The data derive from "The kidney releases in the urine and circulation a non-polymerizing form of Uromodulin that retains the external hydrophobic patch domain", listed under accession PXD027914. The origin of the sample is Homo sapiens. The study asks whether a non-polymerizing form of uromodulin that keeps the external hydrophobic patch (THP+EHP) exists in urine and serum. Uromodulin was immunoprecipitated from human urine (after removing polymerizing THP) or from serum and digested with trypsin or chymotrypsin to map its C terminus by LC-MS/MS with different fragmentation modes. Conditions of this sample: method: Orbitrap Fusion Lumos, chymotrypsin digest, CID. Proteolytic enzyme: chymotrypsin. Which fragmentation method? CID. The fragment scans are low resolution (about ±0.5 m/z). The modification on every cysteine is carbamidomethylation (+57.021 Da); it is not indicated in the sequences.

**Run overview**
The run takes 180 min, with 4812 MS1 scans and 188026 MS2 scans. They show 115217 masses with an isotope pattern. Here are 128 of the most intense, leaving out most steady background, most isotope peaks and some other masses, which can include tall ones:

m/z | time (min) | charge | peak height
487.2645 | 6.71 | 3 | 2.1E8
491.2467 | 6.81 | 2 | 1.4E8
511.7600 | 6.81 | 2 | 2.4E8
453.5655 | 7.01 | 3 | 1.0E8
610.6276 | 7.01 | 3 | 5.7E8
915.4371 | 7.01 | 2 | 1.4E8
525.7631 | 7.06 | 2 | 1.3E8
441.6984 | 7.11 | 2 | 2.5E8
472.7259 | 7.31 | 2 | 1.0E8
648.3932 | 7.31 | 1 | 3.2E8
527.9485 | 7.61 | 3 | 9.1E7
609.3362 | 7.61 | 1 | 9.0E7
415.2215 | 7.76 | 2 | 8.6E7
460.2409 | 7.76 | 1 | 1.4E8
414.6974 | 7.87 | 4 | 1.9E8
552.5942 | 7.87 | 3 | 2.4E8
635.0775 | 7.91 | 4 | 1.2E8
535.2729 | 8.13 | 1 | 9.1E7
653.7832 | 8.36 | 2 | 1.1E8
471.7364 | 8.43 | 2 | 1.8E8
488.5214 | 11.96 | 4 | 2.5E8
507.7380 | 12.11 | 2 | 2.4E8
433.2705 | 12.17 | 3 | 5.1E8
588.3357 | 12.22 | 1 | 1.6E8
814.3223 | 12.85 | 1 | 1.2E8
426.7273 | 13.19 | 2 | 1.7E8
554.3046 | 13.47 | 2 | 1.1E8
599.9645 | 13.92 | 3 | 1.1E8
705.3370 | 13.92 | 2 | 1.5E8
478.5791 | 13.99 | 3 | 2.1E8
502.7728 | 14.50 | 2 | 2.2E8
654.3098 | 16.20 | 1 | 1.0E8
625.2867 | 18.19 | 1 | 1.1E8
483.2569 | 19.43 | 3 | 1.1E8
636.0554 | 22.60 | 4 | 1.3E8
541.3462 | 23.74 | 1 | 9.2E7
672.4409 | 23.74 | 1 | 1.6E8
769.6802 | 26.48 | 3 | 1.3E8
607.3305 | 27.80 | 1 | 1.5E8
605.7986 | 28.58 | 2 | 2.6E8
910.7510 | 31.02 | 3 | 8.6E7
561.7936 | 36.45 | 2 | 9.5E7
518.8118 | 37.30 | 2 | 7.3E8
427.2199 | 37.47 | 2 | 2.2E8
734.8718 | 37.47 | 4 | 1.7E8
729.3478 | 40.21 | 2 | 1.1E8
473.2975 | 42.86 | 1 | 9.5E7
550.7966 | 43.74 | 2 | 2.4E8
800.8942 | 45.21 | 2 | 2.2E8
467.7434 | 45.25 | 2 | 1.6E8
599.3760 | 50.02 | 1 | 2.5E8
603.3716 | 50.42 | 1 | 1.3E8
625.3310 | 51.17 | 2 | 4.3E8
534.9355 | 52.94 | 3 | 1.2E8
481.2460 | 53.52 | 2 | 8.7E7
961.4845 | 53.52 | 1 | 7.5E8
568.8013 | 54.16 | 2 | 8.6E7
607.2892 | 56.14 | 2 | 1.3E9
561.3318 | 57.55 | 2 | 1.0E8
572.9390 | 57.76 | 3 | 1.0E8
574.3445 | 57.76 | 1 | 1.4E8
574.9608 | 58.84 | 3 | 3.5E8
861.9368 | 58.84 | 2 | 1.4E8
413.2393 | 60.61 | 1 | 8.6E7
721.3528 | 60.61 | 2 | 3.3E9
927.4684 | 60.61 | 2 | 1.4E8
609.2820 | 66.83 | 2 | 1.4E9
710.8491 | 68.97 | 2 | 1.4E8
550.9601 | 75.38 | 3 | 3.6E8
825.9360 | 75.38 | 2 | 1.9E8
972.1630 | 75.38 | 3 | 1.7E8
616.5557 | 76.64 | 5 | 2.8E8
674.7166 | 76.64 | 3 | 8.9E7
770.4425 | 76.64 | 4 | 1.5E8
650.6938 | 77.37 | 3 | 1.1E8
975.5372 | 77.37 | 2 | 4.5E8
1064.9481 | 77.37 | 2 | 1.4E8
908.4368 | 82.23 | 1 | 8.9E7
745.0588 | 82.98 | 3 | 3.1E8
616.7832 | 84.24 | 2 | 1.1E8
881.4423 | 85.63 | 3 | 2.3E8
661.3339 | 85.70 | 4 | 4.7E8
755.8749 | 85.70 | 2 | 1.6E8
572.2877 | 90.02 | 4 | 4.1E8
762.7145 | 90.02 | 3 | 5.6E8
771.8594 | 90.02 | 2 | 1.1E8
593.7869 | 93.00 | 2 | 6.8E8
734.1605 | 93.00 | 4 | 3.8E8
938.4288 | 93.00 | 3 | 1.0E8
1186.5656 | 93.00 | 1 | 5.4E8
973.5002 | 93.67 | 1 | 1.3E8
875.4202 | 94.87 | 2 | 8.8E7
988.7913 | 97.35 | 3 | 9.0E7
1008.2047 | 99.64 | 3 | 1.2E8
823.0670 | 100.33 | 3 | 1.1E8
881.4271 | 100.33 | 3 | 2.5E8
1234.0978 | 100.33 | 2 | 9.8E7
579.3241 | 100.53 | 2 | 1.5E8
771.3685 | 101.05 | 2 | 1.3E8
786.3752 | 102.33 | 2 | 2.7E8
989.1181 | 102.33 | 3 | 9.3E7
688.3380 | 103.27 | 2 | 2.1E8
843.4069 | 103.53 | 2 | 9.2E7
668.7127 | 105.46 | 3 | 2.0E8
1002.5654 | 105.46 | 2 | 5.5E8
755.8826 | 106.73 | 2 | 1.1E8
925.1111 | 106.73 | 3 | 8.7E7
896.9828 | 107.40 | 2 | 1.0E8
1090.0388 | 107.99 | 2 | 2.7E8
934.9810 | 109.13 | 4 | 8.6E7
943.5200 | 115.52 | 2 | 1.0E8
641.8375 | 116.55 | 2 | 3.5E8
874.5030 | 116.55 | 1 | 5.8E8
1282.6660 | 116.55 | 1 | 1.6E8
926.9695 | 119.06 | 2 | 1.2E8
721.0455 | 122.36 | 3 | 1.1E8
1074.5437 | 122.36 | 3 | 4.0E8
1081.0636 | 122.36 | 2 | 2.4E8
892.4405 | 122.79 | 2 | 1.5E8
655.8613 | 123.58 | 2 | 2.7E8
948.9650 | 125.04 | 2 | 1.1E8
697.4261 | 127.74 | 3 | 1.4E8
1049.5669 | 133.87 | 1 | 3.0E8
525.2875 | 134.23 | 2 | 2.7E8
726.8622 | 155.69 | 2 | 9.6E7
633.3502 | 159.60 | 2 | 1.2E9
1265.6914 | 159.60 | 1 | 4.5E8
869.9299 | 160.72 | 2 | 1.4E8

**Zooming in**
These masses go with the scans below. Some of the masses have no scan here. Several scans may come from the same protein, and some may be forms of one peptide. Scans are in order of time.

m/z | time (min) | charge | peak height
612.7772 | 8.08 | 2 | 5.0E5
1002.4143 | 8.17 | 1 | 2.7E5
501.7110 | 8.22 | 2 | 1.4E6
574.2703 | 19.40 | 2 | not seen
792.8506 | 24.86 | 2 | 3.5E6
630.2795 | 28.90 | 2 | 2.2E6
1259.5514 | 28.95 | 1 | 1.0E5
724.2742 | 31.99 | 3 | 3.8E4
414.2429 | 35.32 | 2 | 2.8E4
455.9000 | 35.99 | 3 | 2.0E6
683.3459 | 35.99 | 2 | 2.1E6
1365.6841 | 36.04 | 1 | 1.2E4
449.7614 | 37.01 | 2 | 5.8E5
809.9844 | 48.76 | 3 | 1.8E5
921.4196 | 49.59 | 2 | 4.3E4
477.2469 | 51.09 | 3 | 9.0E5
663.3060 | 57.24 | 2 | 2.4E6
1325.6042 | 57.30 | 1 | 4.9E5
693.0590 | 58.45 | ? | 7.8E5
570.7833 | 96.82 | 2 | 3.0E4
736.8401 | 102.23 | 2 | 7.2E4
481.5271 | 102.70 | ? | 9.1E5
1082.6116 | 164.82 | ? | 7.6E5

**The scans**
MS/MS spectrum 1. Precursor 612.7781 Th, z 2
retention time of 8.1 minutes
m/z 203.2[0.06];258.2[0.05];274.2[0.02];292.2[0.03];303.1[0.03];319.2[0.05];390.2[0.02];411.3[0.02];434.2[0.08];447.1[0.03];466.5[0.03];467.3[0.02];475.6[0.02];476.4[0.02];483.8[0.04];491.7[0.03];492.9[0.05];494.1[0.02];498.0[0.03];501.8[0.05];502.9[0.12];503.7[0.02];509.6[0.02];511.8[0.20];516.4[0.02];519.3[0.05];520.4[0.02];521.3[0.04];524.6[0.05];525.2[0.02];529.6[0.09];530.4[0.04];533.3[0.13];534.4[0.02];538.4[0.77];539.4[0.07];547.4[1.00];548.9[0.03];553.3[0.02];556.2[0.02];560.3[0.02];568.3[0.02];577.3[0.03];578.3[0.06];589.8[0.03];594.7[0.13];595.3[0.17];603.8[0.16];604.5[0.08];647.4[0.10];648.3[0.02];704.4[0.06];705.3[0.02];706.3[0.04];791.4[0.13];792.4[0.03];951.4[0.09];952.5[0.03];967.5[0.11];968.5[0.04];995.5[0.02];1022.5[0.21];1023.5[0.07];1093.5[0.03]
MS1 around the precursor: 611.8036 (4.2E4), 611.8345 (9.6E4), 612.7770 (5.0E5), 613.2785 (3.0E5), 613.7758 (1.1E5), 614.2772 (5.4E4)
Ions assigned: {"y2 +AL": 203.2, "y3 +A": 274.2, "y4 +C": 434.2, "y5 +S": 521.3, "y6 +G": 578.3, "y7 +Q": 706.3, "y9 +TC": 967.5, "b2 +TR": 258.2, "b4 +TC": 519.3, "b5 +Q": 647.4, "b6 +G": 704.4, "b7 +S": 791.4, "b8 +C": 951.4, "b9 +A": 1022.5, "b9^2": 511.8, "b10 +A": 1093.5, "b10^2": 547.4, "y6-H2O": 560.3, "b9-H2O^2": 502.9, "b10-H2O^2": 538.4, "precursor-H2O^2": 603.8, "b4 iso1": 520.4, "b5 iso1": 648.3, "b6 iso1": 705.3, "b7 iso1": 792.4, "b8 iso1": 952.5, "y9 iso1": 968.5, "b9 iso1": 1023.5}
Assignment: TRTCQGSCAAL - confident

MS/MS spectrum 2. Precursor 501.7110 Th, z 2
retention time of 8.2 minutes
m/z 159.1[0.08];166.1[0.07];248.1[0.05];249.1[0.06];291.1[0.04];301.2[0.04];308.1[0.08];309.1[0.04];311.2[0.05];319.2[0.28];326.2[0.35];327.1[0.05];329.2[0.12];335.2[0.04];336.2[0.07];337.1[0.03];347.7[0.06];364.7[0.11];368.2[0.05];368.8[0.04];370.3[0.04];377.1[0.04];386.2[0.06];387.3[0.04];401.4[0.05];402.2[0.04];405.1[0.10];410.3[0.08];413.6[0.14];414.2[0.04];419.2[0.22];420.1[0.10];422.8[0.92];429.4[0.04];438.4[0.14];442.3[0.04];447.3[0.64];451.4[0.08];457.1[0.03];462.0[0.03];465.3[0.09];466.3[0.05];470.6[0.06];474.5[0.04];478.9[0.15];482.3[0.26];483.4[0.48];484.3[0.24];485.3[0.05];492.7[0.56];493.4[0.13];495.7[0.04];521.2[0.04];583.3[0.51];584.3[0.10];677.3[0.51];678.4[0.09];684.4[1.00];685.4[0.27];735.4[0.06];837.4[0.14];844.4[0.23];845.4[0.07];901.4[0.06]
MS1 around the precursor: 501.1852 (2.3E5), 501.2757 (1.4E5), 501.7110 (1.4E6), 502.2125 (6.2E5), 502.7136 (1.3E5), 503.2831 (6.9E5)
Ions assigned: {"y1 +F": 166.1, "y2 +C": 326.2, "y3 +R": 482.3, "y4 +T": 583.3, "y5 +T": 684.4, "y6 +C": 844.4, "y6^2": 422.8, "y7 +G": 901.4, "y7^2": 451.4, "b2 +TG": 159.1, "b3 +C": 319.2, "b5 +TT": 521.2, "b6 +R": 677.3, "b7 +C": 837.4, "b7^2": 419.2, "y2-H2O": 308.1, "y3-NH3": 465.3, "b3-H2O": 301.2, "a3": 291.1, "precursor-H2O^2": 492.7, "y4 iso1": 584.3, "b6 iso1": 678.4, "y5 iso1": 685.4, "y6 iso1": 845.4}
Assignment: TGCTTRCF - confident

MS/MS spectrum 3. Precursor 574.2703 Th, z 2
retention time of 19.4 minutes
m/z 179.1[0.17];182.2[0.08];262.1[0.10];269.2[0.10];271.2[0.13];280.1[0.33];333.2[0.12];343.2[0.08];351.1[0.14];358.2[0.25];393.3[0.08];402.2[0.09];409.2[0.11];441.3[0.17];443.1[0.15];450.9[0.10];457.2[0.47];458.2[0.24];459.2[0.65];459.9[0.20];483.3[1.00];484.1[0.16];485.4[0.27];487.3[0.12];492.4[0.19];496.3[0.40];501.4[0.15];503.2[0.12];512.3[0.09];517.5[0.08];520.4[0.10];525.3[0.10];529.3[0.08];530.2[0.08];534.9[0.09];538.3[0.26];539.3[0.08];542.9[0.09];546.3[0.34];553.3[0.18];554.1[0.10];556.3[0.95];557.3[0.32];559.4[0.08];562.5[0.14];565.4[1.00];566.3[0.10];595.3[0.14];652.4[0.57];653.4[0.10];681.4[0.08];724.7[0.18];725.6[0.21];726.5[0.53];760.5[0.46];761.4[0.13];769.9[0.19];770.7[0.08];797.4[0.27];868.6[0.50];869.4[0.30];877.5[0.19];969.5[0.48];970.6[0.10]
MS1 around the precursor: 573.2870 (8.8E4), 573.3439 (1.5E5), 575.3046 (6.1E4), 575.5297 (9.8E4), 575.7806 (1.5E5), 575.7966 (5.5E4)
Ions assigned: {"y1 +C": 179.1, "y2 +T": 280.1, "y5 +PFA": 595.3, "y6 +G": 652.4, "y8 +PQ": 877.5, "b2 +RN": 271.2, "b4 +PQ": 496.3, "b5 +G": 553.3, "b7 +PF": 797.4, "b8 +A": 868.6, "b9 +T": 969.5, "y2-H2O": 262.1, "y3 or b3-NH3": 351.1, "precursor-H2O^2": 565.4, "y6 iso1": 653.4, "b8 iso1": 869.4, "b9 iso1": 970.6}
Assignment: RNPQGPFATC - confident

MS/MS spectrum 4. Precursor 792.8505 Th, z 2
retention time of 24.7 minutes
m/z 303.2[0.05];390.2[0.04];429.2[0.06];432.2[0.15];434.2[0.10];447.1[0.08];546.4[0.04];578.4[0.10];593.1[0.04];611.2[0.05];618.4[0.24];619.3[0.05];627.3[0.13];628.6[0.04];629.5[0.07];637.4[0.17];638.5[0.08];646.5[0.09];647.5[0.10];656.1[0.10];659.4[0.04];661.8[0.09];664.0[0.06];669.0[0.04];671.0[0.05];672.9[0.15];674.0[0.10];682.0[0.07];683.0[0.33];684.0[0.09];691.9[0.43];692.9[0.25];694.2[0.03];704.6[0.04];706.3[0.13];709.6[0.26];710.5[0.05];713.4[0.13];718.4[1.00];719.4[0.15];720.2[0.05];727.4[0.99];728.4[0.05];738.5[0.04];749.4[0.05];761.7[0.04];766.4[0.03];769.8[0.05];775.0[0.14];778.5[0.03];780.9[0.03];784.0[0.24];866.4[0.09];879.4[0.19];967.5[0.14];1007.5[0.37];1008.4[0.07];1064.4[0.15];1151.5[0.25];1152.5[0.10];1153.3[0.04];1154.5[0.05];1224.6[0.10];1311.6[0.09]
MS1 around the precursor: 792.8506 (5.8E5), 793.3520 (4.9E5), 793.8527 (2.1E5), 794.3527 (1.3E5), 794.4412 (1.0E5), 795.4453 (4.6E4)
Against scan 1, this peptide measures about 360.14 Da heavier. Shared peaks include that scan's y4, y6, y7 and y9. Moved by the same mass: scan 1's b2 to 618.4 (b5 here), b4 to 879.4 (b7 here), b5 to 1007.5 (b8 here), b6 to 1064.4 (b9 here), b7 to 1151.5 (b10 here).
Ions assigned: {"y4": 434.2, "y6 +GS": 578.4, "y7 +Q": 706.3, "y8 +C": 866.4, "y9 +T": 967.5, "y11 +TR": 1224.6, "y13^2 +IC": 749.4, "b5": 618.4, "b6 +T": 719.4, "b7 +C": 879.4, "b8 +Q": 1007.5, "b9 +G": 1064.4, "b10 +S": 1151.5, "b11 +C": 1311.6, "b12^2 +A": 691.9, "b13^2 +A": 727.4, "b12-H2O^2": 683.0, "b13-H2O^2": 718.4, "precursor-H2O^2": 784.0, "b5 iso1": 619.3, "b6 iso1": 720.2, "b8 iso1": 1008.4, "b10 iso1": 1152.5}
Assignment: SICTRTCQGSCAAL - confident

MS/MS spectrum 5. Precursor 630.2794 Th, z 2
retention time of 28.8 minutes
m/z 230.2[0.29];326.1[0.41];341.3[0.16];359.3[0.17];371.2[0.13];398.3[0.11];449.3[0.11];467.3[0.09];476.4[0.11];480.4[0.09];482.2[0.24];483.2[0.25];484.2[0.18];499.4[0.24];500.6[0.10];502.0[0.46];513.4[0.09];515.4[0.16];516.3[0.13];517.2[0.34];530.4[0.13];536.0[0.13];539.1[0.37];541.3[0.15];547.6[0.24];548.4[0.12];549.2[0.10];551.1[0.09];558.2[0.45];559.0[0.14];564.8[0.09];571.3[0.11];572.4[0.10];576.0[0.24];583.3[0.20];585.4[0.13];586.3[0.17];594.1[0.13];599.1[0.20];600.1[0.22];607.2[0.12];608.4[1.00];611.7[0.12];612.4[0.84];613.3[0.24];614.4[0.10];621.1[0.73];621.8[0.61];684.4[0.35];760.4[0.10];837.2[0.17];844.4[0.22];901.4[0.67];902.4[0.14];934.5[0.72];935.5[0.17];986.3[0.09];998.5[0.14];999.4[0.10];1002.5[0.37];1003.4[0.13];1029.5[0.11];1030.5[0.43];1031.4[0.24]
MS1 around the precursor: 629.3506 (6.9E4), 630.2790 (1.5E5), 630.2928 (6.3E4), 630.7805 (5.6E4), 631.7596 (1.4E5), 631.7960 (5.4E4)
Compared with scan 2, the neutral mass is about 257.14 Da heavier. Recurring here: scan 2's y2, y3, y4, y5, y6 and y7. Shifted by that mass: that scan's b6 to 934.5 (b9 here).
Ions assigned: {"y2 +CF": 326.1, "y3 +R": 482.2, "y4 +T": 583.3, "y5 +T": 684.4, "y6 +C": 844.4, "y7 +G": 901.4, "y8 +T": 1002.5, "y8^2": 502.0, "b4": 359.3, "b9": 934.5, "b4-H2O": 341.3, "b5-H2O": 398.3, "b8-H2O": 760.4, "a3": 230.2, "y9^2 or b6-H2O": 558.2, "precursor-H2O^2": 621.1, "y7 iso1": 902.4, "b9 iso1": 935.5, "y8 iso1": 1003.4}
Assignment: SGLTGCTTRCF - confident

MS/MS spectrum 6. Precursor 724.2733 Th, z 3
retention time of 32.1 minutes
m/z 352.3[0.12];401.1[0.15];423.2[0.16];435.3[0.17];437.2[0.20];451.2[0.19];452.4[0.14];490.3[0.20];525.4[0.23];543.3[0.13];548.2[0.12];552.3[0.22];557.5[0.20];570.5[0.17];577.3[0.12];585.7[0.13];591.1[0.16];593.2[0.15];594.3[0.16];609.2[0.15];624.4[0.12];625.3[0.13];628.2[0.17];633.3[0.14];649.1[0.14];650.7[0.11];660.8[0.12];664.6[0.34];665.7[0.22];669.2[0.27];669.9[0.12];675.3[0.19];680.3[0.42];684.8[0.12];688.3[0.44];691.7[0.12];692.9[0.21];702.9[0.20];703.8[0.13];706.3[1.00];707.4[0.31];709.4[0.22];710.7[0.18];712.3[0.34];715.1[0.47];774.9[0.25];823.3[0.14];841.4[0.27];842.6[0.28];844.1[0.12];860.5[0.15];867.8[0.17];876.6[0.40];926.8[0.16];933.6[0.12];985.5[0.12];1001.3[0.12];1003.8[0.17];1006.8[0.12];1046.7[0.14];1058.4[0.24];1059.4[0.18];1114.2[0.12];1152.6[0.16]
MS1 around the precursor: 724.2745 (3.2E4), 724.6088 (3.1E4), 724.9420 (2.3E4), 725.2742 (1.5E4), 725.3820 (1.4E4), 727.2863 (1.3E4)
Ions assigned: {"y3 +DRF": 437.2, "y4 +D": 552.3, "y5 +C": 712.3, "y6 +E": 841.4, "y7 +C": 1001.3, "y8 +G": 1058.4, "y9^2 +E": 594.3, "y13^2": 876.6, "y14^2 +T": 926.8, "y15^2 +C": 1006.8, "b9^2": 557.5, "b14^2": 867.8, "y6-H2O": 823.3, "y8 iso1": 1059.4}
Assignment: TGCTTRCFEGCECDDRF - confident

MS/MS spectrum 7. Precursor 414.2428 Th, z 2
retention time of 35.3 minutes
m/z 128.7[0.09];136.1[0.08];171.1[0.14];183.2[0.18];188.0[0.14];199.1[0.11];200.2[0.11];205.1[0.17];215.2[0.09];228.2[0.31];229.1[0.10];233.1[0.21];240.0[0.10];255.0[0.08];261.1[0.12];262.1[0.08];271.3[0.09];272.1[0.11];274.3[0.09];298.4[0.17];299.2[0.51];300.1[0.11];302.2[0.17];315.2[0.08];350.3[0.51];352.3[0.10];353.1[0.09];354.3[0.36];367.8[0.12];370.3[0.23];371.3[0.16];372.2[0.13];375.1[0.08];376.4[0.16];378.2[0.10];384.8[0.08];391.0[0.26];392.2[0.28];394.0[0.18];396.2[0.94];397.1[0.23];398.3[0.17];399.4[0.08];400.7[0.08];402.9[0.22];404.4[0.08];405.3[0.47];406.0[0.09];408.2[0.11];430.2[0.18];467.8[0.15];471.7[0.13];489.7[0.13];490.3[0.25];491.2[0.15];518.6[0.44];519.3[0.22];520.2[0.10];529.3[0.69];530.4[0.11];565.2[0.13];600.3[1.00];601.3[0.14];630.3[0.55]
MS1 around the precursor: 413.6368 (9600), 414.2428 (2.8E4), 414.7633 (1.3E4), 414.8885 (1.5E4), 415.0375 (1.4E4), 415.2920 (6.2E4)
Ions assigned: {"y1 +W": 205.1, "y2 +P": 302.2, "y3 +K": 430.2, "y4 +V": 529.3, "y5 +A": 600.3, "y6^2 +V": 350.3, "b3 +AGV": 228.2, "b4 +A": 299.2, "precursor-H2O^2": 405.3, "y4 iso1": 530.4, "y5 iso1": 601.3}
Assignment: AGVAVKPW - confident

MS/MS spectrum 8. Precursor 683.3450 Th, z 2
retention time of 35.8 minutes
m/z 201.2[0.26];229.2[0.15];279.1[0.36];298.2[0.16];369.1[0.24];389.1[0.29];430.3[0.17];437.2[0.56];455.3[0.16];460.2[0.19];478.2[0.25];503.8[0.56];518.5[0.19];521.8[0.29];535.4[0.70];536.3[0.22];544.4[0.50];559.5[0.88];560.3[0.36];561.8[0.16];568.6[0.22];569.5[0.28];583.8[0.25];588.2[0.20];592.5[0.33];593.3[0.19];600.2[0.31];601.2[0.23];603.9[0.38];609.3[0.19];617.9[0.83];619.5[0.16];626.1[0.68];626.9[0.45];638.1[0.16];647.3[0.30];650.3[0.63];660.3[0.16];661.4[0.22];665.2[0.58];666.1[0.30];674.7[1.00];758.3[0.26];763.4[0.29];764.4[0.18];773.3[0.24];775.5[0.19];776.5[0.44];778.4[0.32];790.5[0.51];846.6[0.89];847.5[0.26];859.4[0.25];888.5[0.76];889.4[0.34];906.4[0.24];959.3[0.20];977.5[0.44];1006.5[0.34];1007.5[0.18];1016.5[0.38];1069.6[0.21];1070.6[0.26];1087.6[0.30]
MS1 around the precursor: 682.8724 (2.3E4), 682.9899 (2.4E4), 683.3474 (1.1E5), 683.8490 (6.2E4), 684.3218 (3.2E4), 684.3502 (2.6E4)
Ions assigned: {"y2 +FL": 279.1, "y4 +KA": 478.2, "y5 +D": 593.3, "y6 +G": 650.3, "y7 +K": 778.4, "y8 +Q": 906.4, "y9 +A": 977.5, "y10^2 +C": 569.5, "y11^2 +L": 626.1, "b2 +DL": 229.2, "b3 +C": 389.1, "b5 +AQ": 588.2, "b7 +KG": 773.3, "b9 +DK": 1016.5, "b10 +A": 1087.6, "b10^2": 544.4, "b11^2 +F": 617.9, "b10-NH3": 1070.6, "a2": 201.2, "b4 or y4-H2O": 460.2}
Assignment: DLCAQKGDKAFL - confident

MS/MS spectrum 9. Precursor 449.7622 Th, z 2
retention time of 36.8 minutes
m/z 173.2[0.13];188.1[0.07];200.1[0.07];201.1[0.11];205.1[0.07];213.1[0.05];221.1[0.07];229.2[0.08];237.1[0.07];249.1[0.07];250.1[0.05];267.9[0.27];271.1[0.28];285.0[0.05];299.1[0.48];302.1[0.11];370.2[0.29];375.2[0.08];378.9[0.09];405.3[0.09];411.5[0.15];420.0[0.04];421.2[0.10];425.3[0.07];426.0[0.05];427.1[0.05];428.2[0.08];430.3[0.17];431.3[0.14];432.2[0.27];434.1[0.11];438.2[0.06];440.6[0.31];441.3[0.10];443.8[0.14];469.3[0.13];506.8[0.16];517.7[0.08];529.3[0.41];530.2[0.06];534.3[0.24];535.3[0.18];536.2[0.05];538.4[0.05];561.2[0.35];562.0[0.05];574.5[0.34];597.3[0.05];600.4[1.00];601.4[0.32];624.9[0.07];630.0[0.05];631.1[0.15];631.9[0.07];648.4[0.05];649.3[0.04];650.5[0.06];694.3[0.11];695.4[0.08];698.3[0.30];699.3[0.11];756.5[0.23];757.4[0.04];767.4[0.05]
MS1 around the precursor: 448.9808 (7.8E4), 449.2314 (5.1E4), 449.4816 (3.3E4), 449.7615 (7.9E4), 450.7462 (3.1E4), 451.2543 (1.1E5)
Relative to scan 7, the neutral mass is about 71.04 Da heavier. The peaks in common include scan 7's y1, y2, y3, y4 and y5. Shifted by that mass: that scan's b3 to 299.1 (b4 here), b4 to 370.2 (b5 here).
Ions assigned: {"y1 +W": 205.1, "y2 +P": 302.1, "y3 +K": 430.3, "y4 +V": 529.3, "y5 +A": 600.4, "y7 +GV": 756.5, "y7^2": 378.9, "b3 +AAG": 200.1, "b4 +V": 299.1, "b5 +A": 370.2, "b6 +V": 469.3, "b7 +K": 597.3, "b8 +P": 694.3, "precursor-H2O^2": 440.6, "y4 iso1": 530.2, "y5 iso1": 601.4, "y7 iso1": 757.4}
Assignment: AAGVAVKPW - confident

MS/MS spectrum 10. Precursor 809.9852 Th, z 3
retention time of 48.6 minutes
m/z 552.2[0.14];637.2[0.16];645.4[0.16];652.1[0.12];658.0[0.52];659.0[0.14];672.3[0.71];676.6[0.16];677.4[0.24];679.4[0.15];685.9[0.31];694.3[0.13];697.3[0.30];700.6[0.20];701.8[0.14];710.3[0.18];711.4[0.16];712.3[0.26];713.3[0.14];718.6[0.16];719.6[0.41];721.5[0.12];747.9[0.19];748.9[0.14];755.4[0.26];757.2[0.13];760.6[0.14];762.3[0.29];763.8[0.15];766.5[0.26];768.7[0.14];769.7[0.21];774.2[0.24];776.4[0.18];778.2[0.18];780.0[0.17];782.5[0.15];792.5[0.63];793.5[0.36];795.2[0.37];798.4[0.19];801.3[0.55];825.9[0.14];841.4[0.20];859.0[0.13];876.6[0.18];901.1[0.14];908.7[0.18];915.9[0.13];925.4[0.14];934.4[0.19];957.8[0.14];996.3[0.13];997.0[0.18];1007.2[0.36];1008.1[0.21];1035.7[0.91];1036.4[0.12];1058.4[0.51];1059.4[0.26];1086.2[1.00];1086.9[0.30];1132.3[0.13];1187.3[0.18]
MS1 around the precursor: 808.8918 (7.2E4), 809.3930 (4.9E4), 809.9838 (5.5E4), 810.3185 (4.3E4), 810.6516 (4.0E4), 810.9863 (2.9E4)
Compared with scan 6, this peptide measures about 257.14 Da heavier. Shared peaks include scan 6's y4, y5, y6, y8, y13^2 and y15^2. Shifted by that mass, divided by the ion's charge: scan 6's b9^2 to 685.9 (b12^2 here).
Ions assigned: {"y4": 552.2, "y5 +C": 712.3, "y6 +E": 841.4, "y8 +GC": 1058.4, "y9 +E": 1187.3, "y11^2 +CF": 747.9, "y12^2 +R": 825.9, "y13^2 +T": 876.6, "y15^2 +CT": 1007.2, "y16^2 +G": 1035.7, "y17^2 +T": 1086.2, "b7": 677.4, "b9 +TR": 934.4, "b12^2 +CFE": 685.9, "b15^2 +GCE": 859.0, "b19^2": 1132.3, "y5-H2O": 694.3, "y5 iso1": 713.3, "y8 iso1": 1059.4}
Assignment: SGLTGCTTRCFEGCECDDRF - confident

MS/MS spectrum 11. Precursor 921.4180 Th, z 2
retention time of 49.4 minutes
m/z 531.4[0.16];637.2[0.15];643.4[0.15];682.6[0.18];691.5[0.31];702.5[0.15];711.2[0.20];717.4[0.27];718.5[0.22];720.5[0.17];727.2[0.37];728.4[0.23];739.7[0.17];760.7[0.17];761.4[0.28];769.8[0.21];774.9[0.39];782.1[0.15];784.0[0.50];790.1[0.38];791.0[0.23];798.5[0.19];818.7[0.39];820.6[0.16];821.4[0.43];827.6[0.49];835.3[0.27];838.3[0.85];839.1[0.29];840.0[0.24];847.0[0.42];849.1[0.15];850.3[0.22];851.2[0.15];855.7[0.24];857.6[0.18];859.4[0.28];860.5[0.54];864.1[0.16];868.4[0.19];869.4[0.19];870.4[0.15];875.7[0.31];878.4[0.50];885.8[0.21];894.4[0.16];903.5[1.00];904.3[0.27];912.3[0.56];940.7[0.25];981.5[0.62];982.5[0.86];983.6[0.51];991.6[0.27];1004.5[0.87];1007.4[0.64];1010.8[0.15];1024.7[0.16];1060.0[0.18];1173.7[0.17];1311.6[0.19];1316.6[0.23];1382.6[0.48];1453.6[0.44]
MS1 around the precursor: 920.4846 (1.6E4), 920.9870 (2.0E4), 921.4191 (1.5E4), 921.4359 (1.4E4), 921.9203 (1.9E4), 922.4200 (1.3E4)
Against scan 4, this peptide measures about 257.13 Da heavier. Recurring here: scan 4's b8 and b11. Shifted by that mass: that scan's y6 to 835.3 (y9 here).
Ions assigned: {"y6": 531.4, "y9 +GSC": 835.3, "y15^2": 821.4, "b8": 1007.4, "b11 +GSC": 1311.6, "b12 +A": 1382.6, "b13 +A": 1453.6, "b14^2 +L": 784.0, "b15^2 +S": 827.6, "b6-NH3": 702.5, "precursor-H2O^2": 912.3}
Assignment: SICTRTCQGSCAALSGL - confident

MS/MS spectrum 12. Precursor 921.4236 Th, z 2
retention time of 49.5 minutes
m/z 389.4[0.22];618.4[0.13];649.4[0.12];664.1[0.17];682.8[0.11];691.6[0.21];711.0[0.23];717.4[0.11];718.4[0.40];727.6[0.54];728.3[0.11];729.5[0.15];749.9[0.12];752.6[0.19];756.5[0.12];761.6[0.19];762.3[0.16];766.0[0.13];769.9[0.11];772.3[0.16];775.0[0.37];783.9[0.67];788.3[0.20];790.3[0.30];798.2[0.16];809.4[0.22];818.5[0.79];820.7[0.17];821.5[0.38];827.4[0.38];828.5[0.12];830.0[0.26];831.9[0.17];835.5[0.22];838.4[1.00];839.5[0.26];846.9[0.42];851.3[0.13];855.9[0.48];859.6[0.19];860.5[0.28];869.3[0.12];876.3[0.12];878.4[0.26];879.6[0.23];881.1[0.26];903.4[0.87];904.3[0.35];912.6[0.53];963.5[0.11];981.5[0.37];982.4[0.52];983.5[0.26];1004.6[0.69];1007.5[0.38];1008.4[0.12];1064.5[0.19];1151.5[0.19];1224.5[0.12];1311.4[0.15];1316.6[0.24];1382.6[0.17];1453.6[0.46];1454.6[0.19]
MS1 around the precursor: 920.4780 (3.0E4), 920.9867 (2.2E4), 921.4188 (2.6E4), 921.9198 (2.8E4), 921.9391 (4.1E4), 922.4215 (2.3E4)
The same precursor as scan 11 and at about the same time. Shared peaks include that scan's b8, b11, b12, b13, b14^2, b15^2, y9 and y15^2.
Ions assigned: {"y4": 389.4, "y9": 835.5, "y10 +Q": 963.5, "y12 +TC": 1224.5, "y15^2 +CTR": 821.5, "b5": 618.4, "b8 +TCQ": 1007.5, "b9 +G": 1064.5, "b10 +S": 1151.5, "b11 +C": 1311.4, "b12 +A": 1382.6, "b13 +A": 1453.6, "b13^2": 727.6, "b14^2 +L": 783.9, "b15^2 +S": 827.4, "b16^2 +G": 855.9, "a7": 851.3, "precursor-H2O^2": 912.6, "b8 iso1": 1008.4, "b13 iso1": 1454.6}
Assignment: SICTRTCQGSCAALSGL - confident

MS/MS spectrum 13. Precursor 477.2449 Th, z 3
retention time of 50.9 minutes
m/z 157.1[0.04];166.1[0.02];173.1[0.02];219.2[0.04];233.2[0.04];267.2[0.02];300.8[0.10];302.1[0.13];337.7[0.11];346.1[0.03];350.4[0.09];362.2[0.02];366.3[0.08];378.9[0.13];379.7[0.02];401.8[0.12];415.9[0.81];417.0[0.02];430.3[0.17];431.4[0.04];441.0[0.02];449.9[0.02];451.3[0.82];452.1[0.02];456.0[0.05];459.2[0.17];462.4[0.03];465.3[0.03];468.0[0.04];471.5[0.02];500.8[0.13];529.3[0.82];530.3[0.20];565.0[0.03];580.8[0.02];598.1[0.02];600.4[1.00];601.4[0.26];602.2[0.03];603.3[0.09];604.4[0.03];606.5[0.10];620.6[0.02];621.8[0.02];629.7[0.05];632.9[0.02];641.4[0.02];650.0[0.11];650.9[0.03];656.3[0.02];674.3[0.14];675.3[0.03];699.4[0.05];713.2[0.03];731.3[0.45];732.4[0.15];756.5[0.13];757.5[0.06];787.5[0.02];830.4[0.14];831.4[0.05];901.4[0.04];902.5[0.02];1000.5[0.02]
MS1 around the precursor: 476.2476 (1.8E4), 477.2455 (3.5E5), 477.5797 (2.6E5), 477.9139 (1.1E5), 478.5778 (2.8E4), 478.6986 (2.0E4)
Relative to scan 9, this peptide measures about 531.20 Da heavier. The peaks in common include that scan's y2, y3, y4, y5, y7 and y7^2. Moved by the same mass: that scan's b3 to 731.3 (b8 here), b4 to 830.4 (b9 here), b5 to 901.4 (b10 here), b6 to 1000.5 (b11 here).
Ions assigned: {"y2 +PW": 302.1, "y3 +K": 430.3, "y4 +V": 529.3, "y5 +A": 600.4, "y5^2": 300.8, "y6 +V": 699.4, "y6^2": 350.4, "y7 +G": 756.5, "y7^2": 378.9, "b2 +TA": 173.1, "b6": 603.3, "b7 +A": 674.3, "b7^2": 337.7, "b8 +G": 731.3, "b8^2": 366.3, "b9 +V": 830.4, "b9^2": 415.9, "b10 +A": 901.4, "b10^2": 451.3, "b11 +V": 1000.5, "b11^2": 500.8, "b12^2 +K": 565.0, "y3 iso1": 431.4, "y4 iso1": 530.3, "y5 iso1": 601.4, "b7 iso1": 675.3, "b8 iso1": 732.4, "y7 iso1": 757.5, "b9 iso1": 831.4, "b10 iso1": 902.5}
Assignment: TAACQAAGVAVKPW - fairly confident

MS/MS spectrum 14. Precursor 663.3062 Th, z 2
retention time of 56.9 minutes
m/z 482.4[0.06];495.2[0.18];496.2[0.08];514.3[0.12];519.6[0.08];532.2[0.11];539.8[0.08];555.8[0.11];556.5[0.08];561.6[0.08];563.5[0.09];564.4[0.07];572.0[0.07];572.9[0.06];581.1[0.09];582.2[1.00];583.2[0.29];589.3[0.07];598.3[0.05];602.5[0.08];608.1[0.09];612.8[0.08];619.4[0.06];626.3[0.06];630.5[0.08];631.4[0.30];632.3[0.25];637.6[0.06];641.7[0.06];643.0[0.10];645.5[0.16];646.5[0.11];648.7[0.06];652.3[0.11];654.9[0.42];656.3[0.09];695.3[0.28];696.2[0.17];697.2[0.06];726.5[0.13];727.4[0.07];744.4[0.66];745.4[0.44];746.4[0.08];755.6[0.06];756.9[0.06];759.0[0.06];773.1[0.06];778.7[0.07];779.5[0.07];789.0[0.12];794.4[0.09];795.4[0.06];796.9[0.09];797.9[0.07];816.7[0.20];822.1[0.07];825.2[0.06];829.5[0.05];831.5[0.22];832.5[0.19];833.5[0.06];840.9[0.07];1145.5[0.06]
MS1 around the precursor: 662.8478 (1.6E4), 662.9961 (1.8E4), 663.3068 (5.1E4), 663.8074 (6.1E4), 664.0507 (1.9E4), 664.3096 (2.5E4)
Ions assigned: {"y4": 495.2, "y5 +S": 582.2, "y6 +L": 695.3, "y7 +V": 794.4, "b5": 532.2, "b6 +V": 631.4, "b7 +L": 744.4, "b8 +S": 831.5, "y4 iso1": 496.2, "y5 iso1": 583.2}
Assignment: ATCQAVLSPSEY - fairly confident

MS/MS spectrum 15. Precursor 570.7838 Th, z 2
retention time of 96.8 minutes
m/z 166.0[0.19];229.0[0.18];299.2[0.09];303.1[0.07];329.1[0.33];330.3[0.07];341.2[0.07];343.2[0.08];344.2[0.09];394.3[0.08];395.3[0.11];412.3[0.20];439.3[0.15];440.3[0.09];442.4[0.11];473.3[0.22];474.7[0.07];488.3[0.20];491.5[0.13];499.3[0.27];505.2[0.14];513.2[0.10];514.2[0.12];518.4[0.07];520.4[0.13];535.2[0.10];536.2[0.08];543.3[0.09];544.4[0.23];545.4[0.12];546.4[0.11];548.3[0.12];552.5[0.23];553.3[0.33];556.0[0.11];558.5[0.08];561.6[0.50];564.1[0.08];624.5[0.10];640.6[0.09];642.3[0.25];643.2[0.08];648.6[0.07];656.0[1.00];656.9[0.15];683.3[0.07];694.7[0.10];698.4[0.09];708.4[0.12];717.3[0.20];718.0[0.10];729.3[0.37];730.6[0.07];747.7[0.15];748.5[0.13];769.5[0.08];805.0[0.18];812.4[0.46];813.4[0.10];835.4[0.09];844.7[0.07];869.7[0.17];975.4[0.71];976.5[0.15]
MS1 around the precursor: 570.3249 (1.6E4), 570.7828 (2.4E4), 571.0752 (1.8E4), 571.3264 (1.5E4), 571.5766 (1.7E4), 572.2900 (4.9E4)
Ions assigned: {"y1 +F": 166.0, "y2 +Y": 329.1, "y5 +PSE": 642.3, "y6 +S": 729.3, "b3 +QAV": 299.2, "b4 +L": 412.3, "b5 +S": 499.3, "b7 +PS": 683.3, "b8 +E": 812.4, "b9 +Y": 975.4, "b4-H2O": 394.3, "b4-NH3": 395.3, "precursor-H2O^2": 561.6, "y5 iso1": 643.2, "b8 iso1": 813.4, "b9 iso1": 976.5}
Assignment: QAVLSPSEYF - confident

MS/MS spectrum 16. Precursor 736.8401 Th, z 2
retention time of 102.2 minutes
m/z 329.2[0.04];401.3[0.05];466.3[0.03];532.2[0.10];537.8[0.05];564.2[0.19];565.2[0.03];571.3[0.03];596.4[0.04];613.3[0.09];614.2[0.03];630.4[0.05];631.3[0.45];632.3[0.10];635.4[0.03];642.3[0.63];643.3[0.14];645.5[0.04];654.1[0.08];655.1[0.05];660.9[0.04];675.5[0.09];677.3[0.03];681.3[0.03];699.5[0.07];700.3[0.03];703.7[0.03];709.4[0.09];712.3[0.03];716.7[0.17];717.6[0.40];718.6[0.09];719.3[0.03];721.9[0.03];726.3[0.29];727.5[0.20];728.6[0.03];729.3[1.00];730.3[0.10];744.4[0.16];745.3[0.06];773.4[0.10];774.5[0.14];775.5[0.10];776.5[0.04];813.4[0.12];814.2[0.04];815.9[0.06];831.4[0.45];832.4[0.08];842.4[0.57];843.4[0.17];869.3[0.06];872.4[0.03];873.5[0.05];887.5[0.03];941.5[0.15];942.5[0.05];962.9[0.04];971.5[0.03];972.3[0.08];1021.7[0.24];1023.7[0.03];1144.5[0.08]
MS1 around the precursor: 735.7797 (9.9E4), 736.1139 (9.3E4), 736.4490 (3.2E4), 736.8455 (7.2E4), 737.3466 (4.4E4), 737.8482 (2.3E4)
Against scan 14, the neutral mass is about 147.07 Da heavier. Shared peaks include that scan's b5, b6, b7 and b8. Shifted by that mass: that scan's y4 to 642.3 (y5 here), y5 to 729.3 (y6 here), y6 to 842.4 (y7 here), y7 to 941.5 (y8 here).
Ions assigned: {"y2 +YF": 329.2, "y5 +PSE": 642.3, "y6 +S": 729.3, "y7 +L": 842.4, "y8 +V": 941.5, "b5": 532.2, "b6 +V": 631.3, "b7 +L": 744.4, "b8 +S": 831.4, "b11 +PSE": 1144.5, "b6-H2O": 613.3, "b7-H2O": 726.3, "b8-H2O": 813.4, "b6 iso1": 632.3, "y5 iso1": 643.3, "y6 iso1": 730.3, "b7 iso1": 745.3, "b8 iso1": 832.4, "y7 iso1": 843.4, "y8 iso1": 942.5}
Assignment: ATCQAVLSPSEYF - fairly confident

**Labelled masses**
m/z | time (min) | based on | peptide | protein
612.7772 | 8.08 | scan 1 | TRTCQGSCAAL | FCGBP
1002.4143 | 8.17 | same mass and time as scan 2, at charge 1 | TGCTTRCF | FCGBP
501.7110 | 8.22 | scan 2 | TGCTTRCF | FCGBP
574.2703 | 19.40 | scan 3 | RNPQGPFATC | FCGBP
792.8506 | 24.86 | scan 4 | SICTRTCQGSCAAL | FCGBP
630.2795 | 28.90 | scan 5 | SGLTGCTTRCF | FCGBP
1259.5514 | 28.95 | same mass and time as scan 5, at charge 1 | SGLTGCTTRCF | FCGBP
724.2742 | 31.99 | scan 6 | TGCTTRCFEGCECDDRF | FCGBP
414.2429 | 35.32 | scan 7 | AGVAVKPW | FCGBP
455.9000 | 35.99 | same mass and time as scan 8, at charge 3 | DLCAQKGDKAFL | FCGBP
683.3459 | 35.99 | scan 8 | DLCAQKGDKAFL | FCGBP
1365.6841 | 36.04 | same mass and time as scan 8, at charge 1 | DLCAQKGDKAFL | FCGBP
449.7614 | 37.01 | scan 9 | AAGVAVKPW | FCGBP
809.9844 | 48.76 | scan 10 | SGLTGCTTRCFEGCECDDRF | FCGBP
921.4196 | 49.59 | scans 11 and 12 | SICTRTCQGSCAALSGL | FCGBP
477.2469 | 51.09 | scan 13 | TAACQAAGVAVKPW | FCGBP
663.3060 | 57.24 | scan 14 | ATCQAVLSPSEY | FCGBP
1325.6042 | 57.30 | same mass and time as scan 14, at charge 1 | ATCQAVLSPSEY | FCGBP
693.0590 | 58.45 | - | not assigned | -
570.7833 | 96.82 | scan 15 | QAVLSPSEYF | FCGBP
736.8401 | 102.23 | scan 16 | ATCQAVLSPSEYF | FCGBP
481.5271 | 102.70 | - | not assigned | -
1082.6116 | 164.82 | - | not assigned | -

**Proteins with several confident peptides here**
- Scans 1, 2, 3, 4, 5, 6, 7, 8, 9, 10, 11, 12, 13, 14, 15 and 16: 15 peptides of IgGFc-binding protein (FCGBP, Q9Y6R7). These scans cover residues 5054-5073, 5079-5090, 5098-5111 and 5128-5161 of its 5405 residues.